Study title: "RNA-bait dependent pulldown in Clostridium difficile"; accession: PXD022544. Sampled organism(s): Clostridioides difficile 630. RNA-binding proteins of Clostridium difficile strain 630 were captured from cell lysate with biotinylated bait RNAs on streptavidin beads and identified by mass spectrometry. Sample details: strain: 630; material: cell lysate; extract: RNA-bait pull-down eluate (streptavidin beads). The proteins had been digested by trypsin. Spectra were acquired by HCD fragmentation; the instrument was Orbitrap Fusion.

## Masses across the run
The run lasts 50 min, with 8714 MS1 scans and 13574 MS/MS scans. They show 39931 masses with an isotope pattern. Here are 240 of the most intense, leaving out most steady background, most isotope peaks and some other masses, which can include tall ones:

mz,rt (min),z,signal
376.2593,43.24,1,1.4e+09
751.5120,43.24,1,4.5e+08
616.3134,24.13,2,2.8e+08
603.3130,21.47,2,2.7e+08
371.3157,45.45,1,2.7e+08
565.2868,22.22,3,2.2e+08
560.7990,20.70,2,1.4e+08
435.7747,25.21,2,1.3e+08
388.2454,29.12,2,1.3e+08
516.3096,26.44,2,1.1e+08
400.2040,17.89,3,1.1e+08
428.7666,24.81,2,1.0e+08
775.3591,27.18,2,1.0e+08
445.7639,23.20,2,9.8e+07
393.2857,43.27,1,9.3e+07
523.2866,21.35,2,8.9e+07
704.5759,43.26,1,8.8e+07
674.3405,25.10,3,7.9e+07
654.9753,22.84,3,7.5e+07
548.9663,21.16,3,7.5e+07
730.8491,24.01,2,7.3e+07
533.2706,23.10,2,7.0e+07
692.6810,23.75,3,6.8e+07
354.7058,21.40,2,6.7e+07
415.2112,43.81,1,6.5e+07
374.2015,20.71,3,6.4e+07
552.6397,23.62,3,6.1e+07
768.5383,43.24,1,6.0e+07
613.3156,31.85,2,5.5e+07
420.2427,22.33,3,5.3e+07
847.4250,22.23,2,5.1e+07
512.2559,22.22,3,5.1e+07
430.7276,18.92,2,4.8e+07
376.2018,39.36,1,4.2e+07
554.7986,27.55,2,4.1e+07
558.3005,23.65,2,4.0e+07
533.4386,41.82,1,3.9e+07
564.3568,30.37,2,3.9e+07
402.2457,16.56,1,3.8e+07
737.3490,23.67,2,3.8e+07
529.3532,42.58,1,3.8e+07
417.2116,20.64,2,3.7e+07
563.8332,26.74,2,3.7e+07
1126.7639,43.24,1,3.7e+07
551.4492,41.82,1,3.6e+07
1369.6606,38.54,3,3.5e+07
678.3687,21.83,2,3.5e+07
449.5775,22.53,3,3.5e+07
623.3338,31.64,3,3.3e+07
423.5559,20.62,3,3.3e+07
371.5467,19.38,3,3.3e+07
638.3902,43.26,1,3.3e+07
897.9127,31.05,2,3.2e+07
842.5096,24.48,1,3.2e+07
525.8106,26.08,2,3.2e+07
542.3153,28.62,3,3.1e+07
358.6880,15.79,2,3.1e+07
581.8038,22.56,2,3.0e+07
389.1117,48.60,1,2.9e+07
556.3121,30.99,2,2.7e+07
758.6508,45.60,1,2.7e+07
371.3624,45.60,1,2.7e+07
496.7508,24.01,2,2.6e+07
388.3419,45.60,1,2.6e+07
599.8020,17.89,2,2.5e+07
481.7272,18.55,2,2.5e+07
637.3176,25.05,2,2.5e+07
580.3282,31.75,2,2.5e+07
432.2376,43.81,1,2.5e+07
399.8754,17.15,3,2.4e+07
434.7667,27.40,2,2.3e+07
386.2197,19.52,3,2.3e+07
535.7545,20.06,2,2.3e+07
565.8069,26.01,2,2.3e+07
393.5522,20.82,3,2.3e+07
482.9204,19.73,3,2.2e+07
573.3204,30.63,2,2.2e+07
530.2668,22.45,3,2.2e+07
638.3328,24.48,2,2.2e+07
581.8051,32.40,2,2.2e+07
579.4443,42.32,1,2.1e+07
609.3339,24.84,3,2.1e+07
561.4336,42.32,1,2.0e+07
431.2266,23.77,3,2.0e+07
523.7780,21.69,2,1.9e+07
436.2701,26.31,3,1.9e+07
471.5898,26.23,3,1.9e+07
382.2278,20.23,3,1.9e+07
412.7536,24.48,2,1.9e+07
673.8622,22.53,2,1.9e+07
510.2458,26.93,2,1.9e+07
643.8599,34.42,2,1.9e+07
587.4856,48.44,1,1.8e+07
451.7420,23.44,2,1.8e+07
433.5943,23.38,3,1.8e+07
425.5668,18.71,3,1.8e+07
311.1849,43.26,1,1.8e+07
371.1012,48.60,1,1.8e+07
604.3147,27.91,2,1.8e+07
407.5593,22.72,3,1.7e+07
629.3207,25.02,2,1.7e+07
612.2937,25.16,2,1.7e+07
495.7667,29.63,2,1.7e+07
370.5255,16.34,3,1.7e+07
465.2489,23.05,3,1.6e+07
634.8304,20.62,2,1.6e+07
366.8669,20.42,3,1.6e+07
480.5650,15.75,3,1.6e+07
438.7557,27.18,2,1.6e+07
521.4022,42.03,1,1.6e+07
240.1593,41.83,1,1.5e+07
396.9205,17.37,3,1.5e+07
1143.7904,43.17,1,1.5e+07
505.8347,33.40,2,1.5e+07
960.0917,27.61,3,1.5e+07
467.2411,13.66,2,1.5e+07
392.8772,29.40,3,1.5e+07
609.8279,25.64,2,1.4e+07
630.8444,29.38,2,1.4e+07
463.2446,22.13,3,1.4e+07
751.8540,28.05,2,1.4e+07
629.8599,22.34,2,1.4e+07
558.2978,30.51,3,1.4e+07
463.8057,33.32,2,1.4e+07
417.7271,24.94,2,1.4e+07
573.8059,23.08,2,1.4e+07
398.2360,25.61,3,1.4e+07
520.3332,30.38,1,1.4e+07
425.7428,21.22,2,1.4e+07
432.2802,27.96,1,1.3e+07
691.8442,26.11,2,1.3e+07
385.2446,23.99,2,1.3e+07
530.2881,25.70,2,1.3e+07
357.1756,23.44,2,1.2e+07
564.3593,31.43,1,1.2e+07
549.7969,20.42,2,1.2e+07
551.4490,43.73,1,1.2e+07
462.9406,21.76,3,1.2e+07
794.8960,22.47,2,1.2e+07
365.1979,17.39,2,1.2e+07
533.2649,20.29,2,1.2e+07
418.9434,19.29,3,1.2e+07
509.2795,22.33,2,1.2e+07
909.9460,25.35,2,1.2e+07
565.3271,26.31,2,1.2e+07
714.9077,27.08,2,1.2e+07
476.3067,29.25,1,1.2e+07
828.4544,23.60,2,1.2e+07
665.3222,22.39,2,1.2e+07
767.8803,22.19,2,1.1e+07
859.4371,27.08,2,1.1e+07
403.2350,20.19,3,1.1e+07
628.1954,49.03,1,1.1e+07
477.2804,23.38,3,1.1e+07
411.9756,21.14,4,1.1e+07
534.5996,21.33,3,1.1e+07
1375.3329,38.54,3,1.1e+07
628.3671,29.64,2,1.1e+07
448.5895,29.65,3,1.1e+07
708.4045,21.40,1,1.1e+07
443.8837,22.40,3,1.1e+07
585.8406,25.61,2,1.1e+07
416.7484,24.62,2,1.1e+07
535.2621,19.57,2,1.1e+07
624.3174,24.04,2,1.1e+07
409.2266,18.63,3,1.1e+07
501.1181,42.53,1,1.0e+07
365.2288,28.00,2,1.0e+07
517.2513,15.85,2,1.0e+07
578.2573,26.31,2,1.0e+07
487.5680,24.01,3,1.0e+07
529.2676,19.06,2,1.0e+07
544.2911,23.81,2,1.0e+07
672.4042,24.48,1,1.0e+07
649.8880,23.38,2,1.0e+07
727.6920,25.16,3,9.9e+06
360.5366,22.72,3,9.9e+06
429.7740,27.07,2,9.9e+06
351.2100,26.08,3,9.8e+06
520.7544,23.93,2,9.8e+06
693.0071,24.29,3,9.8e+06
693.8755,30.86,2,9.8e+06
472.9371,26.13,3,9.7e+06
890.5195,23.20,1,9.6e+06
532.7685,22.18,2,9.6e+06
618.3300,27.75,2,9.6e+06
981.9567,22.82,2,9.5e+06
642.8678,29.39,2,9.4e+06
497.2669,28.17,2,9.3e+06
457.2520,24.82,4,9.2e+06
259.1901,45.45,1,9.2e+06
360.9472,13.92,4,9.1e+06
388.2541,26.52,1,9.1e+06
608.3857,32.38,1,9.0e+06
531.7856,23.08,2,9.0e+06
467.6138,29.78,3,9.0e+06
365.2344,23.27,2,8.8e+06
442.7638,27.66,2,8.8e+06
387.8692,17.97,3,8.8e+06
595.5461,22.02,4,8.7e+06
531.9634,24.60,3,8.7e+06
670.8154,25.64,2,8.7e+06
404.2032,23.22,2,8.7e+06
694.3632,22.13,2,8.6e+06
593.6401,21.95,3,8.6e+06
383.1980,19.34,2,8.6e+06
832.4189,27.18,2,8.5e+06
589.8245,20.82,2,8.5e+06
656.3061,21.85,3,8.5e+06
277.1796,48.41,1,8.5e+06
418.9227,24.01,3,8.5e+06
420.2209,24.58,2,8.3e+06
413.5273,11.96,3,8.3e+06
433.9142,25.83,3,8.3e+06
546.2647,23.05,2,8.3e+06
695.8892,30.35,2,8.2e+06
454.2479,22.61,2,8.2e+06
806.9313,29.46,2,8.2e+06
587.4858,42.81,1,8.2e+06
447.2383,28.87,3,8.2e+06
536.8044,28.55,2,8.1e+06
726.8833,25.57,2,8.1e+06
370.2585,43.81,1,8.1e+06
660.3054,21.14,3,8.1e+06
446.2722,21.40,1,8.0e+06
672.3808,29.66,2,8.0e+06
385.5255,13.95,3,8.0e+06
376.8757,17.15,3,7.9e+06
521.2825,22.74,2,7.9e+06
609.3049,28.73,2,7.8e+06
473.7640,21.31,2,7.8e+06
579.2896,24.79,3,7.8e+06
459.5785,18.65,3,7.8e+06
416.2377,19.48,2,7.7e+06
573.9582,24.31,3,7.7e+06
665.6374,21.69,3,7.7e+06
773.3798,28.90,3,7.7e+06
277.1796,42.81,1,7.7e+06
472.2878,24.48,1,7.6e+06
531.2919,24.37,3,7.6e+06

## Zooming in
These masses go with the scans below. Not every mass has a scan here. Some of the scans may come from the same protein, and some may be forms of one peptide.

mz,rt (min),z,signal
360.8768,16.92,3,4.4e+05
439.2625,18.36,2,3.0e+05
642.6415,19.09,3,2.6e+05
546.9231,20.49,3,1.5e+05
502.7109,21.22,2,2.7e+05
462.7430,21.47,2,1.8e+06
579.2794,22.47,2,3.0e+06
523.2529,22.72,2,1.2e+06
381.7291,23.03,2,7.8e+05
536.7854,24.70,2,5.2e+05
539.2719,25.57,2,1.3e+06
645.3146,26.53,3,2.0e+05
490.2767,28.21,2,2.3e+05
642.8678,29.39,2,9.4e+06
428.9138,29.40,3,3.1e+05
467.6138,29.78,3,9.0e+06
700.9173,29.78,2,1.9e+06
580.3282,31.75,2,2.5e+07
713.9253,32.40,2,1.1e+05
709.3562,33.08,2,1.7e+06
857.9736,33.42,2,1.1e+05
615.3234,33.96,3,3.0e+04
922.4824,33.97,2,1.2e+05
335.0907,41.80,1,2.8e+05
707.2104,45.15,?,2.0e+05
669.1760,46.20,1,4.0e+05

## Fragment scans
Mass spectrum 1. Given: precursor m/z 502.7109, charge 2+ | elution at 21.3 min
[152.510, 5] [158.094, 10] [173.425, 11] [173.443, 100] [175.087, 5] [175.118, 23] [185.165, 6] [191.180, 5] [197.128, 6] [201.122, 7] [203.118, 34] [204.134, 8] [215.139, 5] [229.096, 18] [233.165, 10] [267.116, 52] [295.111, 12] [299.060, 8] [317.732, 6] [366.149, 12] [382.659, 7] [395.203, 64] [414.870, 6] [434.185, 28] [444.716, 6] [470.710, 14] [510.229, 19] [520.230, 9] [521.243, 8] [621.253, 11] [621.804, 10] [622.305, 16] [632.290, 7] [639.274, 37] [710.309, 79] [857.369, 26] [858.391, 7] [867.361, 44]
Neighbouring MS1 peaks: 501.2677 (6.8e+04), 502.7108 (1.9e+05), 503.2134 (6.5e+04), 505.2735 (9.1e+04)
Possible sequences:
1) M[+15.9949]FAEDGYR, 99%
Protein: Bifunctional carbon monoxide dehydrogenase/acetyl-CoA synthase, accessory protein (CD630_07170, Q189R3)
Peak identities: y1-NH3 (158.094); y1 (175.118); a2 (267.116); b2 (295.111); b3 (366.149); y3 (395.203); precursor-CH4SO 2+ (470.710); y4 (510.229); y5 (639.274); y6 (710.309); y7 (857.369)

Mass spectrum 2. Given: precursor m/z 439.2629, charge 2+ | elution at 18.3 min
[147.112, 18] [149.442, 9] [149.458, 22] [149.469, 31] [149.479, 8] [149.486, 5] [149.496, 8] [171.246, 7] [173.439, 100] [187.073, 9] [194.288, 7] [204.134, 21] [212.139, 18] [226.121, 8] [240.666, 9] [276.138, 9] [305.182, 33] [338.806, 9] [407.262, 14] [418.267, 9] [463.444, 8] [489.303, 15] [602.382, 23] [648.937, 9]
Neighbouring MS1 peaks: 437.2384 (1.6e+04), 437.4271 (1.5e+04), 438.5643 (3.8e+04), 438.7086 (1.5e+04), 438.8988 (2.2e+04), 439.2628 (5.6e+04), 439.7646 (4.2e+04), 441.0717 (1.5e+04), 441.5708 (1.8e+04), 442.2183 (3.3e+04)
Possible sequences:
1) M[+15.9949]KIAITGK, 99%
Protein: Bifunctional carbon monoxide dehydrogenase/acetyl-CoA synthase, accessory protein (CD630_07170, Q189R3)
Peak identities: y1 (147.112); y2 (204.134); b2-CH4SO (212.139); b2 (276.138); y3 (305.182); precursor-CH4SO 2+ (407.262); y4 (418.267); y5 (489.303); y6 (602.382)

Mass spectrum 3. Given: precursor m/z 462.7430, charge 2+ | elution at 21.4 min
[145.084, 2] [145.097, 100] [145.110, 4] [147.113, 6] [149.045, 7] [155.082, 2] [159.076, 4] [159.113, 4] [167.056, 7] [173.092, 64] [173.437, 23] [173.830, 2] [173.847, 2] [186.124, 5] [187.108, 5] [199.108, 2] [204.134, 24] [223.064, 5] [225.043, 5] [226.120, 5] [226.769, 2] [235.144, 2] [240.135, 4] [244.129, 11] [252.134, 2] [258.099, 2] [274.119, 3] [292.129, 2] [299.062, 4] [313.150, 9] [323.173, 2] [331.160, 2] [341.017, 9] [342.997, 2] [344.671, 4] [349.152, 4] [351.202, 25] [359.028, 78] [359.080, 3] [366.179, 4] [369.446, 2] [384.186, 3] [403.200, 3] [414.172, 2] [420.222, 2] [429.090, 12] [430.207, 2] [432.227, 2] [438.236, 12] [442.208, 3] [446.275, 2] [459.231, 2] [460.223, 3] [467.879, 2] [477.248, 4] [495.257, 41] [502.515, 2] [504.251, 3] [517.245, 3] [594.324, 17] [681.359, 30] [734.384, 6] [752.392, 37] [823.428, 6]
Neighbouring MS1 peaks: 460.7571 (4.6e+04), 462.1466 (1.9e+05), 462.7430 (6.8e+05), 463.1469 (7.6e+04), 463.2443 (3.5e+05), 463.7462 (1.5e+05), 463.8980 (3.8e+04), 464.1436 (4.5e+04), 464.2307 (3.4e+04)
Possible sequences:
1) TAASVGSFGK, 99%
Protein: Bifunctional carbon monoxide dehydrogenase/acetyl-CoA synthase, accessory protein (CD630_07170, Q189R3)
Peak identities: a2 (145.097); y1 (147.113); b2-H2O (155.082); internal AS (159.076); b2 (173.092); y2-H2O (186.124); y2-NH3 (187.108); y2 (204.134); b3-H2O (226.120); b3 (244.129); internal GSF-H2O (274.119); internal GSF (292.129); b4-H2O (313.150); b4 (331.160); internal GSFG (349.152); y3 (351.202); y4-H2O (420.222); y4 (438.236); y5-H2O (477.248); y5 (495.257); y6 (594.324); y7 (681.359); y8-H2O (734.384); y8 (752.392); y9 (823.428)

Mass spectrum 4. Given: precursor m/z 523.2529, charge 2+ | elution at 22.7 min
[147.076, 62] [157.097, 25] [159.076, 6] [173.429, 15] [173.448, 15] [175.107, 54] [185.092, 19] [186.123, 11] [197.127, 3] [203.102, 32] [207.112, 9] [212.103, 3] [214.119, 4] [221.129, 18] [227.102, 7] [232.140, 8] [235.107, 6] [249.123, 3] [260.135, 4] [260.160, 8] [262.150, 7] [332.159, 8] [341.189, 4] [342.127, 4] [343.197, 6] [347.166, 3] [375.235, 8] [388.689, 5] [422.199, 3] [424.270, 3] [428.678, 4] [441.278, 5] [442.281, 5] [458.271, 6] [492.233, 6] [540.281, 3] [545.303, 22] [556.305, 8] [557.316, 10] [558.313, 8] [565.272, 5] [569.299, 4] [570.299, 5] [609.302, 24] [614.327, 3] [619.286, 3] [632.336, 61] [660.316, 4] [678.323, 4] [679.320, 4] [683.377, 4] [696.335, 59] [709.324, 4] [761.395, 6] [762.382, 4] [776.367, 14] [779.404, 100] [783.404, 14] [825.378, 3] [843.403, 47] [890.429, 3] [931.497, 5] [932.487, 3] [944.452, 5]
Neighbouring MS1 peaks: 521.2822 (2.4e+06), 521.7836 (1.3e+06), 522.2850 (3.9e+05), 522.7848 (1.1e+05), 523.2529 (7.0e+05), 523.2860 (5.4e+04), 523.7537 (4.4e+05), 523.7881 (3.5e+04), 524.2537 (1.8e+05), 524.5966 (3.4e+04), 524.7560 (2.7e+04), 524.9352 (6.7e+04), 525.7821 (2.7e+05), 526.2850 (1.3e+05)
Possible sequences:
1) TTFSSM[+15.9949]LSR, 99%
Protein: Bifunctional carbon monoxide dehydrogenase/acetyl-CoA synthase, accessory protein (CD630_07170, Q189R3)
Peak identities: a2 (175.107); b2-H2O (185.092); b2 (203.102); y2 (262.150); b3-H2O (332.159); y3 (375.235); y4-CH4SO (458.271); y5-CH4SO (545.303); y5 (609.302); y6-CH4SO (632.336); y6-H2O (678.323); y6 (696.335); y7-CH4SO (779.404); y7 (843.403); y8 (944.452)

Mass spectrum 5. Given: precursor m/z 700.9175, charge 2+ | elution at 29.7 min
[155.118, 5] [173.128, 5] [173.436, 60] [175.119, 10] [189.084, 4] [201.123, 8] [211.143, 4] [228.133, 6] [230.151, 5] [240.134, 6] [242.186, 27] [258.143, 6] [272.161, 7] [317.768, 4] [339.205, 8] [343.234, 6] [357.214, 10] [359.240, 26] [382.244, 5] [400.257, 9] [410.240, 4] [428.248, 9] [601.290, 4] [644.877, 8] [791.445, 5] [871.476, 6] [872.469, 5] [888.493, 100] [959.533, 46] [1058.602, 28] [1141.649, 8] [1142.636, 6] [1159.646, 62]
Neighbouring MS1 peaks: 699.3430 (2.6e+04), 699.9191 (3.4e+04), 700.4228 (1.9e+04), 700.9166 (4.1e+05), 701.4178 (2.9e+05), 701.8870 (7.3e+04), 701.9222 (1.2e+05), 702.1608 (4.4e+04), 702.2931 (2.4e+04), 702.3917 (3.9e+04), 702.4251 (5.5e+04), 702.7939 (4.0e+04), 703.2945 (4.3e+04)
Possible sequences:
1) IKTVAPLFGDAIR, 99%
Protein: Ribose-phosphate pyrophosphokinase (prs, Q181B3)
Peak identities: internal TV-CO (173.128); y1 (175.119); internal TV (201.123); internal PL (211.143); internal KT (230.151); b2 (242.186); internal TVA (272.161); b3 (343.234); y3 (359.240); internal KTVA (400.257); y7 (791.445); y8-NH3 (871.476); y8 (888.493); y9 (959.533); y10 (1058.602); y11 (1159.646)

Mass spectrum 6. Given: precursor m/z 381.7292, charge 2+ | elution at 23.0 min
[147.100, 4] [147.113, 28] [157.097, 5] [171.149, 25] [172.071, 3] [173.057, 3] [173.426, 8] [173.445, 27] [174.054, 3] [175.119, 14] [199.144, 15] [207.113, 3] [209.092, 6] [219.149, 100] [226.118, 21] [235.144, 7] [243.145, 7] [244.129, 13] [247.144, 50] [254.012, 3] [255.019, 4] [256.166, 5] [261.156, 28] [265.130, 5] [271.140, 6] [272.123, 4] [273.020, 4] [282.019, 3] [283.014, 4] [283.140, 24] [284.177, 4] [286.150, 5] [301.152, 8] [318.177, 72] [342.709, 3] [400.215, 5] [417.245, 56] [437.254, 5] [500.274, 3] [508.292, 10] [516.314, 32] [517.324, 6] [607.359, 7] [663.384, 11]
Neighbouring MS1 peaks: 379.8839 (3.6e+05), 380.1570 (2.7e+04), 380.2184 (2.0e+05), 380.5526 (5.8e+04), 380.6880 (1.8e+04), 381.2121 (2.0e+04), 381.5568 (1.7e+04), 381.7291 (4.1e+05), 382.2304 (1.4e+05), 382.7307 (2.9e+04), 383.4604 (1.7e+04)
Possible sequences:
1) VFVVGNK, 99%
Protein: Bifunctional carbon monoxide dehydrogenase/acetyl-CoA synthase, accessory protein (CD630_07170, Q189R3)
Peak identities: y1 (147.113); internal VG (157.097); internal VV-CO (171.149); internal GN (172.071); internal VV (199.144); a2 (219.149); y2-H2O (243.145); y2-NH3 (244.129); b2 (247.144); internal VVG (256.166); y2 (261.156); internal VGN (271.140); y3-NH3 (301.152); y3 (318.177); y4-NH3 (400.215); y4 (417.245); y5 (516.314); y6 (663.384)

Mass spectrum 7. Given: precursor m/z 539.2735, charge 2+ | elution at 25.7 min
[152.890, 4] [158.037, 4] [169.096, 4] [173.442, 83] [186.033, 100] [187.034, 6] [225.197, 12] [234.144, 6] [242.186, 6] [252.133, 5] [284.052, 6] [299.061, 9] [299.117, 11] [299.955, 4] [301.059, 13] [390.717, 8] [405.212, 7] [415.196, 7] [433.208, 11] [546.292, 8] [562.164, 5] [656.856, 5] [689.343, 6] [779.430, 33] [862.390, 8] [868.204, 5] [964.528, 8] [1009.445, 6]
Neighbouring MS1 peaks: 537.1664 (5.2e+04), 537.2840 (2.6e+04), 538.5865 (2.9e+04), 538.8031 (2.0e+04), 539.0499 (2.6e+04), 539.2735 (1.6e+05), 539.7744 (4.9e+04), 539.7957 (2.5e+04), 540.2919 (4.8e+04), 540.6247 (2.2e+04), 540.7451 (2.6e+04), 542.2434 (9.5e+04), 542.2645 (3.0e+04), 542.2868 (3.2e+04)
Possible sequences: no confident match

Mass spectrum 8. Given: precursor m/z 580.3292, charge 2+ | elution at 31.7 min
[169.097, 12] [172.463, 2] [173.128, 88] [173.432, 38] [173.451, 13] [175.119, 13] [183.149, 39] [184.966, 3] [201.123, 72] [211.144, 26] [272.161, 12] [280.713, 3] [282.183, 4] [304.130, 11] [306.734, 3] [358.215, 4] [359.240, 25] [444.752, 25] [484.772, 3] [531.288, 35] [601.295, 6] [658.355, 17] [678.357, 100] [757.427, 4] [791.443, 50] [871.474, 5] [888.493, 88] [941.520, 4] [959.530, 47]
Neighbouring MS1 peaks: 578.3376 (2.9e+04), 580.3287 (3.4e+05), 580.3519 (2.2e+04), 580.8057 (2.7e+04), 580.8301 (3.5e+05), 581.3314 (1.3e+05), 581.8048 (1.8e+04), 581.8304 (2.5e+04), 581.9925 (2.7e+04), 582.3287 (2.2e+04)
Against scan 5, the neutral mass is about 241.18 Da lighter. Recurring here: scan 5's y1, y3, y7, y8 and y9.
Possible sequences:
1) TVAPLFGDAIR, 99%
Protein: Ribose-phosphate pyrophosphokinase (prs, Q181B3)
Peak identities: internal AP (169.097); a2 (173.128); y1 (175.119); internal PL-CO (183.149); b2 (201.123); internal PL (211.144); b3 (272.161); internal APL (282.183); internal PLF (358.215); y3 (359.240); y8 2+ (444.752); y5 (531.288); internal PLFGDA (601.295); y6 (678.357); y7 (791.443); y8-NH3 (871.474); y8 (888.493); y9-H2O (941.520); y9 (959.530)

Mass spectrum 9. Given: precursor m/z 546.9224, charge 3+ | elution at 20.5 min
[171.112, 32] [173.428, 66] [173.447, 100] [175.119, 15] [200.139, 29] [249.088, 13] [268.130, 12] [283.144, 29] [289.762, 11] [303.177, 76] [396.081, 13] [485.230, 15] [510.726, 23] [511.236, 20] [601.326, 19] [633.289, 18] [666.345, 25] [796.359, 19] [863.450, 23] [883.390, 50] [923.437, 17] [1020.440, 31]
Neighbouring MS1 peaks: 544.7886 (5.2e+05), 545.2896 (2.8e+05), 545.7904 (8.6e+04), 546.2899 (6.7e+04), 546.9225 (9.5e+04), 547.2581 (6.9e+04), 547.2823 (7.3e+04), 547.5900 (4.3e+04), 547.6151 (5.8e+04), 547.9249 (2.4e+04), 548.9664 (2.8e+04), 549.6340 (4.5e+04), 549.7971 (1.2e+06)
Possible sequences:
1) GLM[+15.9949]TTVHSYTNDQR, 99%
Protein: Glyceraldehyde-3-phosphate dehydrogenase (gapB, Q186X6)
Peak identities: b2 (171.112); y1 (175.119); internal M[+15.9949]T (249.088); y2 (303.177); y8 2+ (510.726); y5 (633.289); y6 (796.359); y7 (883.390); y8 (1020.440)

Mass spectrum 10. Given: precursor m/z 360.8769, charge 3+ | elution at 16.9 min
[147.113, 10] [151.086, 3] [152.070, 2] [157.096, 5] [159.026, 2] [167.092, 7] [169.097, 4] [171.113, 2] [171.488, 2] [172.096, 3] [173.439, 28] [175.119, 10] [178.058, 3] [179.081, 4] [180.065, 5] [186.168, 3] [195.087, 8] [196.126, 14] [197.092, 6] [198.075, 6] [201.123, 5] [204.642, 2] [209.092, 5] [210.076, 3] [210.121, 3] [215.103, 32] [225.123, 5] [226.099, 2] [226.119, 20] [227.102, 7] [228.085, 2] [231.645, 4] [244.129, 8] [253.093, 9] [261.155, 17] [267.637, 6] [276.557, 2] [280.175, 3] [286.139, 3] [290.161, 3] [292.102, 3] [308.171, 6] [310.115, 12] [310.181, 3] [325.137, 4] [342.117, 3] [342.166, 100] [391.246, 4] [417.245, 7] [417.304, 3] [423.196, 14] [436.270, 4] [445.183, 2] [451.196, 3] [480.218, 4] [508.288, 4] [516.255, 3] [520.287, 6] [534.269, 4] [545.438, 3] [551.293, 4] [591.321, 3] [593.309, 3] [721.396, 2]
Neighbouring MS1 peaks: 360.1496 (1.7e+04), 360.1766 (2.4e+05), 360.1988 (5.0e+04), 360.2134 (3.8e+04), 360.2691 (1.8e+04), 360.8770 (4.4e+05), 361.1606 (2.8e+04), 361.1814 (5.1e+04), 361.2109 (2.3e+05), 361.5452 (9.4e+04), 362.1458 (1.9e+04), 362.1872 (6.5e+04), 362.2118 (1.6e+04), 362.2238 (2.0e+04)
Possible sequences:
1) KLGHDIGVNK, 90%
Protein: Bifunctional carbon monoxide dehydrogenase/acetyl-CoA synthase, accessory protein (CD630_07170, Q189R3)
Peak identities: y1 (147.113); b4-NH3 2+ (210.121); y2-NH3 (244.129); y2 (261.155); b5-NH3 2+ (267.637); y4 (417.245); b4 (436.270); b5-NH3 (534.269); b5 (551.293); b7 (721.396)

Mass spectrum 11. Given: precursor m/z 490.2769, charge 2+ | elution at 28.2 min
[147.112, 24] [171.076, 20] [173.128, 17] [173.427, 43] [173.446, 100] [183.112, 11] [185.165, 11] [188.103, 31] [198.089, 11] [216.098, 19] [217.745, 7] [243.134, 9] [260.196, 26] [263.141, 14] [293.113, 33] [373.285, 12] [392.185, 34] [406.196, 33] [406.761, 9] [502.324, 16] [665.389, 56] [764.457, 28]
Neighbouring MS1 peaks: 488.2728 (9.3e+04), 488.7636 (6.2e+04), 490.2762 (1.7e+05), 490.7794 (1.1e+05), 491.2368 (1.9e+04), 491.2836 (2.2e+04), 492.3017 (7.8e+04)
Possible sequences:
1) NTVYELIK, 99%
Protein: Dna binding domain, excisionase family (CD630_08680, Q18A58)
Peak identities: y1 (147.112); a2 (188.103); b2-H2O (198.089); b2 (216.098); y2 (260.196); y3 (373.285); internal VYE (392.185); internal YEL (406.196); y4 (502.324); y5 (665.389); y6 (764.457)

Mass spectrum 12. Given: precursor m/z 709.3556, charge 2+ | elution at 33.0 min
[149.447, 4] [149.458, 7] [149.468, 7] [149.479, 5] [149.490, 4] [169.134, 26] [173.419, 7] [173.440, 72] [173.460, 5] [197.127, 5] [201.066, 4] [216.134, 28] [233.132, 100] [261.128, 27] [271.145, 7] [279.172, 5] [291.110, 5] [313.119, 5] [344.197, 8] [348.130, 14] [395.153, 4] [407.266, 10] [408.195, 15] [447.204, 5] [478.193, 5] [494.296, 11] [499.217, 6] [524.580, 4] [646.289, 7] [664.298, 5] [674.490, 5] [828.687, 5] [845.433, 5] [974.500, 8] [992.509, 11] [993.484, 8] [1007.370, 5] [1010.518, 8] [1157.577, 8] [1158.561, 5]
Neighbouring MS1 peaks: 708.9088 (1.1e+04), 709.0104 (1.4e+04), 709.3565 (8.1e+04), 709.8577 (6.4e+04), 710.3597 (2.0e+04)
Possible sequences:
1) M[+15.9949]IFSNESVSKLF, 90%
Protein: Ribose-phosphate pyrophosphokinase (prs, Q181B3)
Peak identities: b2-CH4SO (197.127); internal SK (216.134); a2 (233.132); b2 (261.128); y2 (279.172); b3-CH4SO (344.197); y3 (407.266); b3 (408.195); internal FSNE (478.193); y4 (494.296); y9-H2O (992.509); y9-NH3 (993.484); y9 (1010.518); y10 (1157.577)

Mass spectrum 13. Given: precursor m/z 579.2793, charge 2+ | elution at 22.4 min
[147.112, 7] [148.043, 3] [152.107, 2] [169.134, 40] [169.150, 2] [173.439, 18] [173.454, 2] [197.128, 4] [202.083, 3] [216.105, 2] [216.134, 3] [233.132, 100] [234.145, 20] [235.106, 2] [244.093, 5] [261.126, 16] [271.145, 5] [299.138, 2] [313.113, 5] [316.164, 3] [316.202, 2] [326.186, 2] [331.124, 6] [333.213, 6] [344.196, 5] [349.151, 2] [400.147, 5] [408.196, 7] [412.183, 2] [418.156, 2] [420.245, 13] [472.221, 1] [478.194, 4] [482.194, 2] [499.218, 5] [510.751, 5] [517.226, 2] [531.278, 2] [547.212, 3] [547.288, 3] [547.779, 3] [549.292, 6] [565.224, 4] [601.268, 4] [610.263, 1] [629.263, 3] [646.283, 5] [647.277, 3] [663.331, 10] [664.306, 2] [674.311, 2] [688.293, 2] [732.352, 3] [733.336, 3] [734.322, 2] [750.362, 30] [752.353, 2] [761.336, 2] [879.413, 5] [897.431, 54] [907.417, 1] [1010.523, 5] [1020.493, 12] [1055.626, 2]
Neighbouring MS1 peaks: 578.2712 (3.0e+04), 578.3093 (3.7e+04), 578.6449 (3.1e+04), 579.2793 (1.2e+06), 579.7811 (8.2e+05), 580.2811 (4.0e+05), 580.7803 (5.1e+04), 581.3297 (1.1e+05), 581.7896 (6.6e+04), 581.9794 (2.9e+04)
Against scan 12, the neutral mass is about 260.15 Da lighter. Recurring here: that scan's b2 and b3. Moved by the same mass: scan 12's y3 to 147.112 (y1 here), y4 to 234.145 (y2 here), y9 to 750.362 (y7 here), y10 to 897.431 (y8 here).
Possible sequences:
1) M[+15.9949]IFSNESVSK, 99%
Protein: Ribose-phosphate pyrophosphokinase (prs, Q181B3)
Peak identities: y1 (147.112); b2-CH4SO (197.128); internal SN (202.083); y2-H2O (216.134); a2 (233.132); y2 (234.145); internal FS (235.106); internal NE (244.093); b2 (261.126); internal SNE-H2O (313.113); internal SNE (331.124); y3 (333.213); b3-CH4SO (344.196); internal FSN (349.151); b3 (408.196); internal SNES (418.156); y4 (420.245); internal FSNE (478.194); y5-H2O (531.278); y5 (549.292); y6 (663.331); b6-CH4SO (674.311); y7-H2O (732.352); y7-NH3 (733.336); y7 (750.362); y8-H2O (879.413); y8 (897.431); y9 (1010.523)

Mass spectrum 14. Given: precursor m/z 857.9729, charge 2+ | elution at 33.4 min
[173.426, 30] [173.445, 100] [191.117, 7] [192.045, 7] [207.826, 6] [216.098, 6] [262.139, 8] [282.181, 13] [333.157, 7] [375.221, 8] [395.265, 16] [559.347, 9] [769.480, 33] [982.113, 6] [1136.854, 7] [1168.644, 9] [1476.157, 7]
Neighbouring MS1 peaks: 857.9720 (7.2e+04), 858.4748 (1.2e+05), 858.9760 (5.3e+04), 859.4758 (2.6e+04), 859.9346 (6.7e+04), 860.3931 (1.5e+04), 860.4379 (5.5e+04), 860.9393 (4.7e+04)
Possible sequences:
1) FANTLNGEVPIAIIDK, 90%
Protein: Ribose-phosphate pyrophosphokinase (prs, Q181B3)
Peak identities: a2 (191.117); y2 (262.139); internal PIA (282.181); b3 (333.157); y3 (375.221); internal PIAI (395.265); y5 (559.347); y7 (769.480); y11 (1168.644)

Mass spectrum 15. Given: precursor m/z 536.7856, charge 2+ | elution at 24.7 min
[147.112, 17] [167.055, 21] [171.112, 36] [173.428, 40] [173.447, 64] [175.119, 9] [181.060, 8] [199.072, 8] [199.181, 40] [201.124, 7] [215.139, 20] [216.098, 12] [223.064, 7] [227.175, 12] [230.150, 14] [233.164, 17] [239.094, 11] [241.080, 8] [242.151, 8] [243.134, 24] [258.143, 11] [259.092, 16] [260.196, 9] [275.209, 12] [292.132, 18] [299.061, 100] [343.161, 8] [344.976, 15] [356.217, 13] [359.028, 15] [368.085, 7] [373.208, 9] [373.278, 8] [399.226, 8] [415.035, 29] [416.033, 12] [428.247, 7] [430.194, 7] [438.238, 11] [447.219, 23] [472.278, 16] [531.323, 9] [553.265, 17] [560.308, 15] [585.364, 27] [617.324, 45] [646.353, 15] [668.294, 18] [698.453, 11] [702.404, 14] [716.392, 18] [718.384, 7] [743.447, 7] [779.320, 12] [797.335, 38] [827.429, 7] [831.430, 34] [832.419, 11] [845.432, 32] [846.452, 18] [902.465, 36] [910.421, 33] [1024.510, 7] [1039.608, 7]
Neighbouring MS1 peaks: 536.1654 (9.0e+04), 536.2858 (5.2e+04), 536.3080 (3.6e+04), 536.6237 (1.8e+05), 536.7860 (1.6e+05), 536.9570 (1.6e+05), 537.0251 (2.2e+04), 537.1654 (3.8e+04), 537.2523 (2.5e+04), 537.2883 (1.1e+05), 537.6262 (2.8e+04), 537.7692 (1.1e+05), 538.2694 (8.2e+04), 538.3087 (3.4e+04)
Possible sequences:
1) GIADVGLGNEK, 99%
Protein: Dna binding domain, excisionase family (CD630_08680, Q18A58)
Peak identities: y1 (147.112); b2 (171.112); b3 (242.151); y2-H2O (258.143); internal ADVG (343.161); internal IADV (399.226); y4-NH3 (430.194); b5-H2O (438.238); y4 (447.219); y5 (560.308); y6 (617.324); y7 (716.392); y8 (831.430); y9 (902.465)

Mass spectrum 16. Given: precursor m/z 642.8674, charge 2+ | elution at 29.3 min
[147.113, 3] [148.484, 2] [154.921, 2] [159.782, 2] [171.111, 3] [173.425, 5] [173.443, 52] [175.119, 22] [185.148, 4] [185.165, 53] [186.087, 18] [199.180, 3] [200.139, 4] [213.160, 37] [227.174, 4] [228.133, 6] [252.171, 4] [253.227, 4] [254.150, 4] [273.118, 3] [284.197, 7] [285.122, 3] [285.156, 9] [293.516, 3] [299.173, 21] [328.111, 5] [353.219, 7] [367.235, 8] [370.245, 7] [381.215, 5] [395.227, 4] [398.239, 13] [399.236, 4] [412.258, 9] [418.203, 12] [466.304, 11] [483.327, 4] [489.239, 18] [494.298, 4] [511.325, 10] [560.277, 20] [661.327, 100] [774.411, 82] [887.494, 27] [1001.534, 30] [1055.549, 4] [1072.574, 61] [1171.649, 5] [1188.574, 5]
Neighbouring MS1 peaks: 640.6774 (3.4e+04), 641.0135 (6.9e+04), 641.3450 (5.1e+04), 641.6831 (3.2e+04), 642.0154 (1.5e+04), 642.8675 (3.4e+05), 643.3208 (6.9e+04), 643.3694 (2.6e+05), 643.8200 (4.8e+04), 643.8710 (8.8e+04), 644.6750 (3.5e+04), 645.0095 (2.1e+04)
Possible sequences:
1) LVANLITAAGADR, 99%
Protein: Ribose-phosphate pyrophosphokinase (prs, Q181B3)
Peak identities: internal VA (171.111); y1 (175.119); a2 (185.165); internal AN (186.087); internal LI-CO (199.180); internal NL-CO (200.139); b2 (213.160); internal LI (227.174); internal NL (228.133); y2-NH3 (273.118); b3 (284.197); internal VAN (285.156); internal ANL (299.173); a4 (370.245); b4-NH3 (381.215); b4 (398.239); internal ANLI (412.258); y4 (418.203); a5 (483.327); y5 (489.239); b5-NH3 (494.298); b5 (511.325); y6 (560.277); y7 (661.327); y8 (774.411); y9 (887.494); y10 (1001.534); y11-NH3 (1055.549); y11 (1072.574); y12 (1171.649)

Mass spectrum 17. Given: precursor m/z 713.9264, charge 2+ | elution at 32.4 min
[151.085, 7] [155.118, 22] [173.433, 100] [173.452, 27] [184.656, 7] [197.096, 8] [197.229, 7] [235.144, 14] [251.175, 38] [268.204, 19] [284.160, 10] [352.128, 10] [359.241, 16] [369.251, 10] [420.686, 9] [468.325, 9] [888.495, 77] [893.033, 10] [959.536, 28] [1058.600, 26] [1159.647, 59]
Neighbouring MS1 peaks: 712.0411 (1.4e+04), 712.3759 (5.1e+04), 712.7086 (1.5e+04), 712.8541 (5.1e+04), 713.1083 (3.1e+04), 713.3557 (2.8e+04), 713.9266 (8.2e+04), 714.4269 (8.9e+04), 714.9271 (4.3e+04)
Possible sequences:
1) [+26.0157]-IKTVAPLFGDAIR, 30%
2) other, 70%
Protein: Ribose-phosphate pyrophosphokinase (prs, Q181B3), if the peptide is right
Peak identities: b2-NH3 (251.175); b2 (268.204); y3 (359.241); b3 (369.251); b4 (468.325); y8 (888.495); y9 (959.536); y10 (1058.600); y11 (1159.647)

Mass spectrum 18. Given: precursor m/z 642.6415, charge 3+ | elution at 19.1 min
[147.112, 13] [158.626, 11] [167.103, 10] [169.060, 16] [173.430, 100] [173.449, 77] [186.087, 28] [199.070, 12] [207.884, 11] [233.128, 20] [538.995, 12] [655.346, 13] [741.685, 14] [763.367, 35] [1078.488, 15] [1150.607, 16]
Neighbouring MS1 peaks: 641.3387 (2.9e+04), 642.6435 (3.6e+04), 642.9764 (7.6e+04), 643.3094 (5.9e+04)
Possible sequences:
1) ANQSPYDSSETTKEQIK, 90%
Protein: Bifunctional carbon monoxide dehydrogenase/acetyl-CoA synthase, accessory protein (CD630_07170, Q189R3)
Peak identities: y1 (147.112); b2-NH3 (169.060); b2 (186.087); y13 2+ (763.367); y10 (1150.607)

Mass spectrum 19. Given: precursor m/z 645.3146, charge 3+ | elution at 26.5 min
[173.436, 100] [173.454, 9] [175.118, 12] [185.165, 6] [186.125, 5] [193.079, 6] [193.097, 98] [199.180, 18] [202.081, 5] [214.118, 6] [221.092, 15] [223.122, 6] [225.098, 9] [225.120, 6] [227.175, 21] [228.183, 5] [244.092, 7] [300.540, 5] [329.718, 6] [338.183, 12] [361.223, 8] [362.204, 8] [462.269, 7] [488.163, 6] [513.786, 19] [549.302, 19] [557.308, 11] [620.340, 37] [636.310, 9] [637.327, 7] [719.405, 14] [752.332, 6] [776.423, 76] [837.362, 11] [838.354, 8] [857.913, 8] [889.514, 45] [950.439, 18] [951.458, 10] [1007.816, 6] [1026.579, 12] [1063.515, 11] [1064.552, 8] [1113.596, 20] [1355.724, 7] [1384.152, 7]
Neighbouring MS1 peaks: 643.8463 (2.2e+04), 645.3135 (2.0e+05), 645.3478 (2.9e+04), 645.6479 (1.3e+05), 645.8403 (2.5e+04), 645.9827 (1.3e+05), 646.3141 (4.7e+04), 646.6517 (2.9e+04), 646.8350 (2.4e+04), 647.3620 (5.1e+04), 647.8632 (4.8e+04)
Possible sequences:
1) GYDNEELSHLGVASTVSR, 99%
Protein: Dna binding domain, excisionase family (CD630_08680, Q18A58)
Peak identities: y1 (175.118); a2 (193.097); b2 (221.092); y4-NH3 2+ (223.122); internal SH (225.098); internal NE (244.092); internal LSH (338.183); y3 (361.223); y4 (462.269); internal DNEE (488.163); y10 2+ (513.786); y5 (549.302); y11 2+ (557.308); y6 (620.340); y7 (719.405); y8 (776.423); y9 (889.514); y10 (1026.579); y11 (1113.596); y13 (1355.724)

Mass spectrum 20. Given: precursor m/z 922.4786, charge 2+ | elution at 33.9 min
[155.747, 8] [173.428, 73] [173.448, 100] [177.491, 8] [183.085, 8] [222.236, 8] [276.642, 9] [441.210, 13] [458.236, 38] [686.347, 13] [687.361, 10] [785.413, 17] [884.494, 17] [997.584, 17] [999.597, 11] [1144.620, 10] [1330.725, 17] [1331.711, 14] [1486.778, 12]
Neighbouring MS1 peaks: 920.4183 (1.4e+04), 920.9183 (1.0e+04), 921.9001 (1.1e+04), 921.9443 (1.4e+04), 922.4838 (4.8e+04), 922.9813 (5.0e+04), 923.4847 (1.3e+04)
Possible sequences:
1) GTAQGVDAFIVVVEPGER, 90%
Protein: Bifunctional carbon monoxide dehydrogenase/acetyl-CoA synthase, accessory protein (CD630_07170, Q189R3)
Peak identities: y4-NH3 (441.210); y4 (458.236); y6 (686.347); y7 (785.413); y8 (884.494); y9 (997.584); y10 (1144.620); y12 (1330.725); y14 (1486.778)

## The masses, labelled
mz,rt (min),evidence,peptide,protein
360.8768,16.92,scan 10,KLGHDIGVNK,"Bifunctional carbon monoxide dehydrogenase/acetyl-CoA synthase, accessory protein (Q189R3)"
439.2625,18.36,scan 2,M[+15.9949]KIAITGK,"Bifunctional carbon monoxide dehydrogenase/acetyl-CoA synthase, accessory protein (Q189R3)"
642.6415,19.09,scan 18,ANQSPYDSSETTKEQIK,"Bifunctional carbon monoxide dehydrogenase/acetyl-CoA synthase, accessory protein (Q189R3)"
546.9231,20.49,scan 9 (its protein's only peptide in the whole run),GLM[+15.9949]TTVHSYTNDQR,gapB (rests on one peptide)
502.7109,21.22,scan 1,M[+15.9949]FAEDGYR,"Bifunctional carbon monoxide dehydrogenase/acetyl-CoA synthase, accessory protein (Q189R3)"
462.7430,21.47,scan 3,TAASVGSFGK,"Bifunctional carbon monoxide dehydrogenase/acetyl-CoA synthase, accessory protein (Q189R3)"
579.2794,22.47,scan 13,M[+15.9949]IFSNESVSK,prs
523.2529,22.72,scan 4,TTFSSM[+15.9949]LSR,"Bifunctional carbon monoxide dehydrogenase/acetyl-CoA synthase, accessory protein (Q189R3)"
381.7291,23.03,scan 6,VFVVGNK,"Bifunctional carbon monoxide dehydrogenase/acetyl-CoA synthase, accessory protein (Q189R3)"
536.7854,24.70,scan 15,GIADVGLGNEK,"Dna binding domain, excisionase family (Q18A58)"
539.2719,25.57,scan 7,unknown,-
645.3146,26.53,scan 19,GYDNEELSHLGVASTVSR,"Dna binding domain, excisionase family (Q18A58)"
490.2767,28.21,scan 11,NTVYELIK,"Dna binding domain, excisionase family (Q18A58)"
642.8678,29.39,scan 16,LVANLITAAGADR,prs
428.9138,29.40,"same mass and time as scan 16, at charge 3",LVANLITAAGADR,prs
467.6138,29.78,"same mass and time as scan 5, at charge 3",IKTVAPLFGDAIR,prs
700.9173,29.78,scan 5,IKTVAPLFGDAIR,prs
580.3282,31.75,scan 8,TVAPLFGDAIR,prs
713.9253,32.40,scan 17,[+26.0157]-IKTVAPLFGDAIR (only a guess),"prs, if the peptide is right"
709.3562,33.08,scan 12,M[+15.9949]IFSNESVSKLF,prs
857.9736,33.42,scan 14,FANTLNGEVPIAIIDK,prs
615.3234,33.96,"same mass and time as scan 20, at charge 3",GTAQGVDAFIVVVEPGER,"Bifunctional carbon monoxide dehydrogenase/acetyl-CoA synthase, accessory protein (Q189R3)"
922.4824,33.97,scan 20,GTAQGVDAFIVVVEPGER,"Bifunctional carbon monoxide dehydrogenase/acetyl-CoA synthase, accessory protein (Q189R3)"
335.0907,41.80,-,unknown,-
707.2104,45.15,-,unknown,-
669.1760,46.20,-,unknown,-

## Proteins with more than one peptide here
- Scans 1, 2, 3, 4, 6, 10, 18 and 20: 8 peptides of Bifunctional carbon monoxide dehydrogenase/acetyl-CoA synthase, accessory protein (CD630_07170, Q189R3). These scans cover residues 1-8, 14-30, 70-79, 153-170, 180-196 and 231-247 of its 259 residues.
- Scans 5, 8, 12, 13, 14 and 16: 6 peptides of Ribose-phosphate pyrophosphokinase (prs, Q181B3). These scans cover residues 115-127, 183-198 and 292-316 of its 316 residues. Scan 17 may belong here too.
- Scans 11, 15 and 19: 3 peptides of Dna binding domain, excisionase family (CD630_08680, Q18A58). These scans cover residues 21-28 and 215-243 of its 309 residues.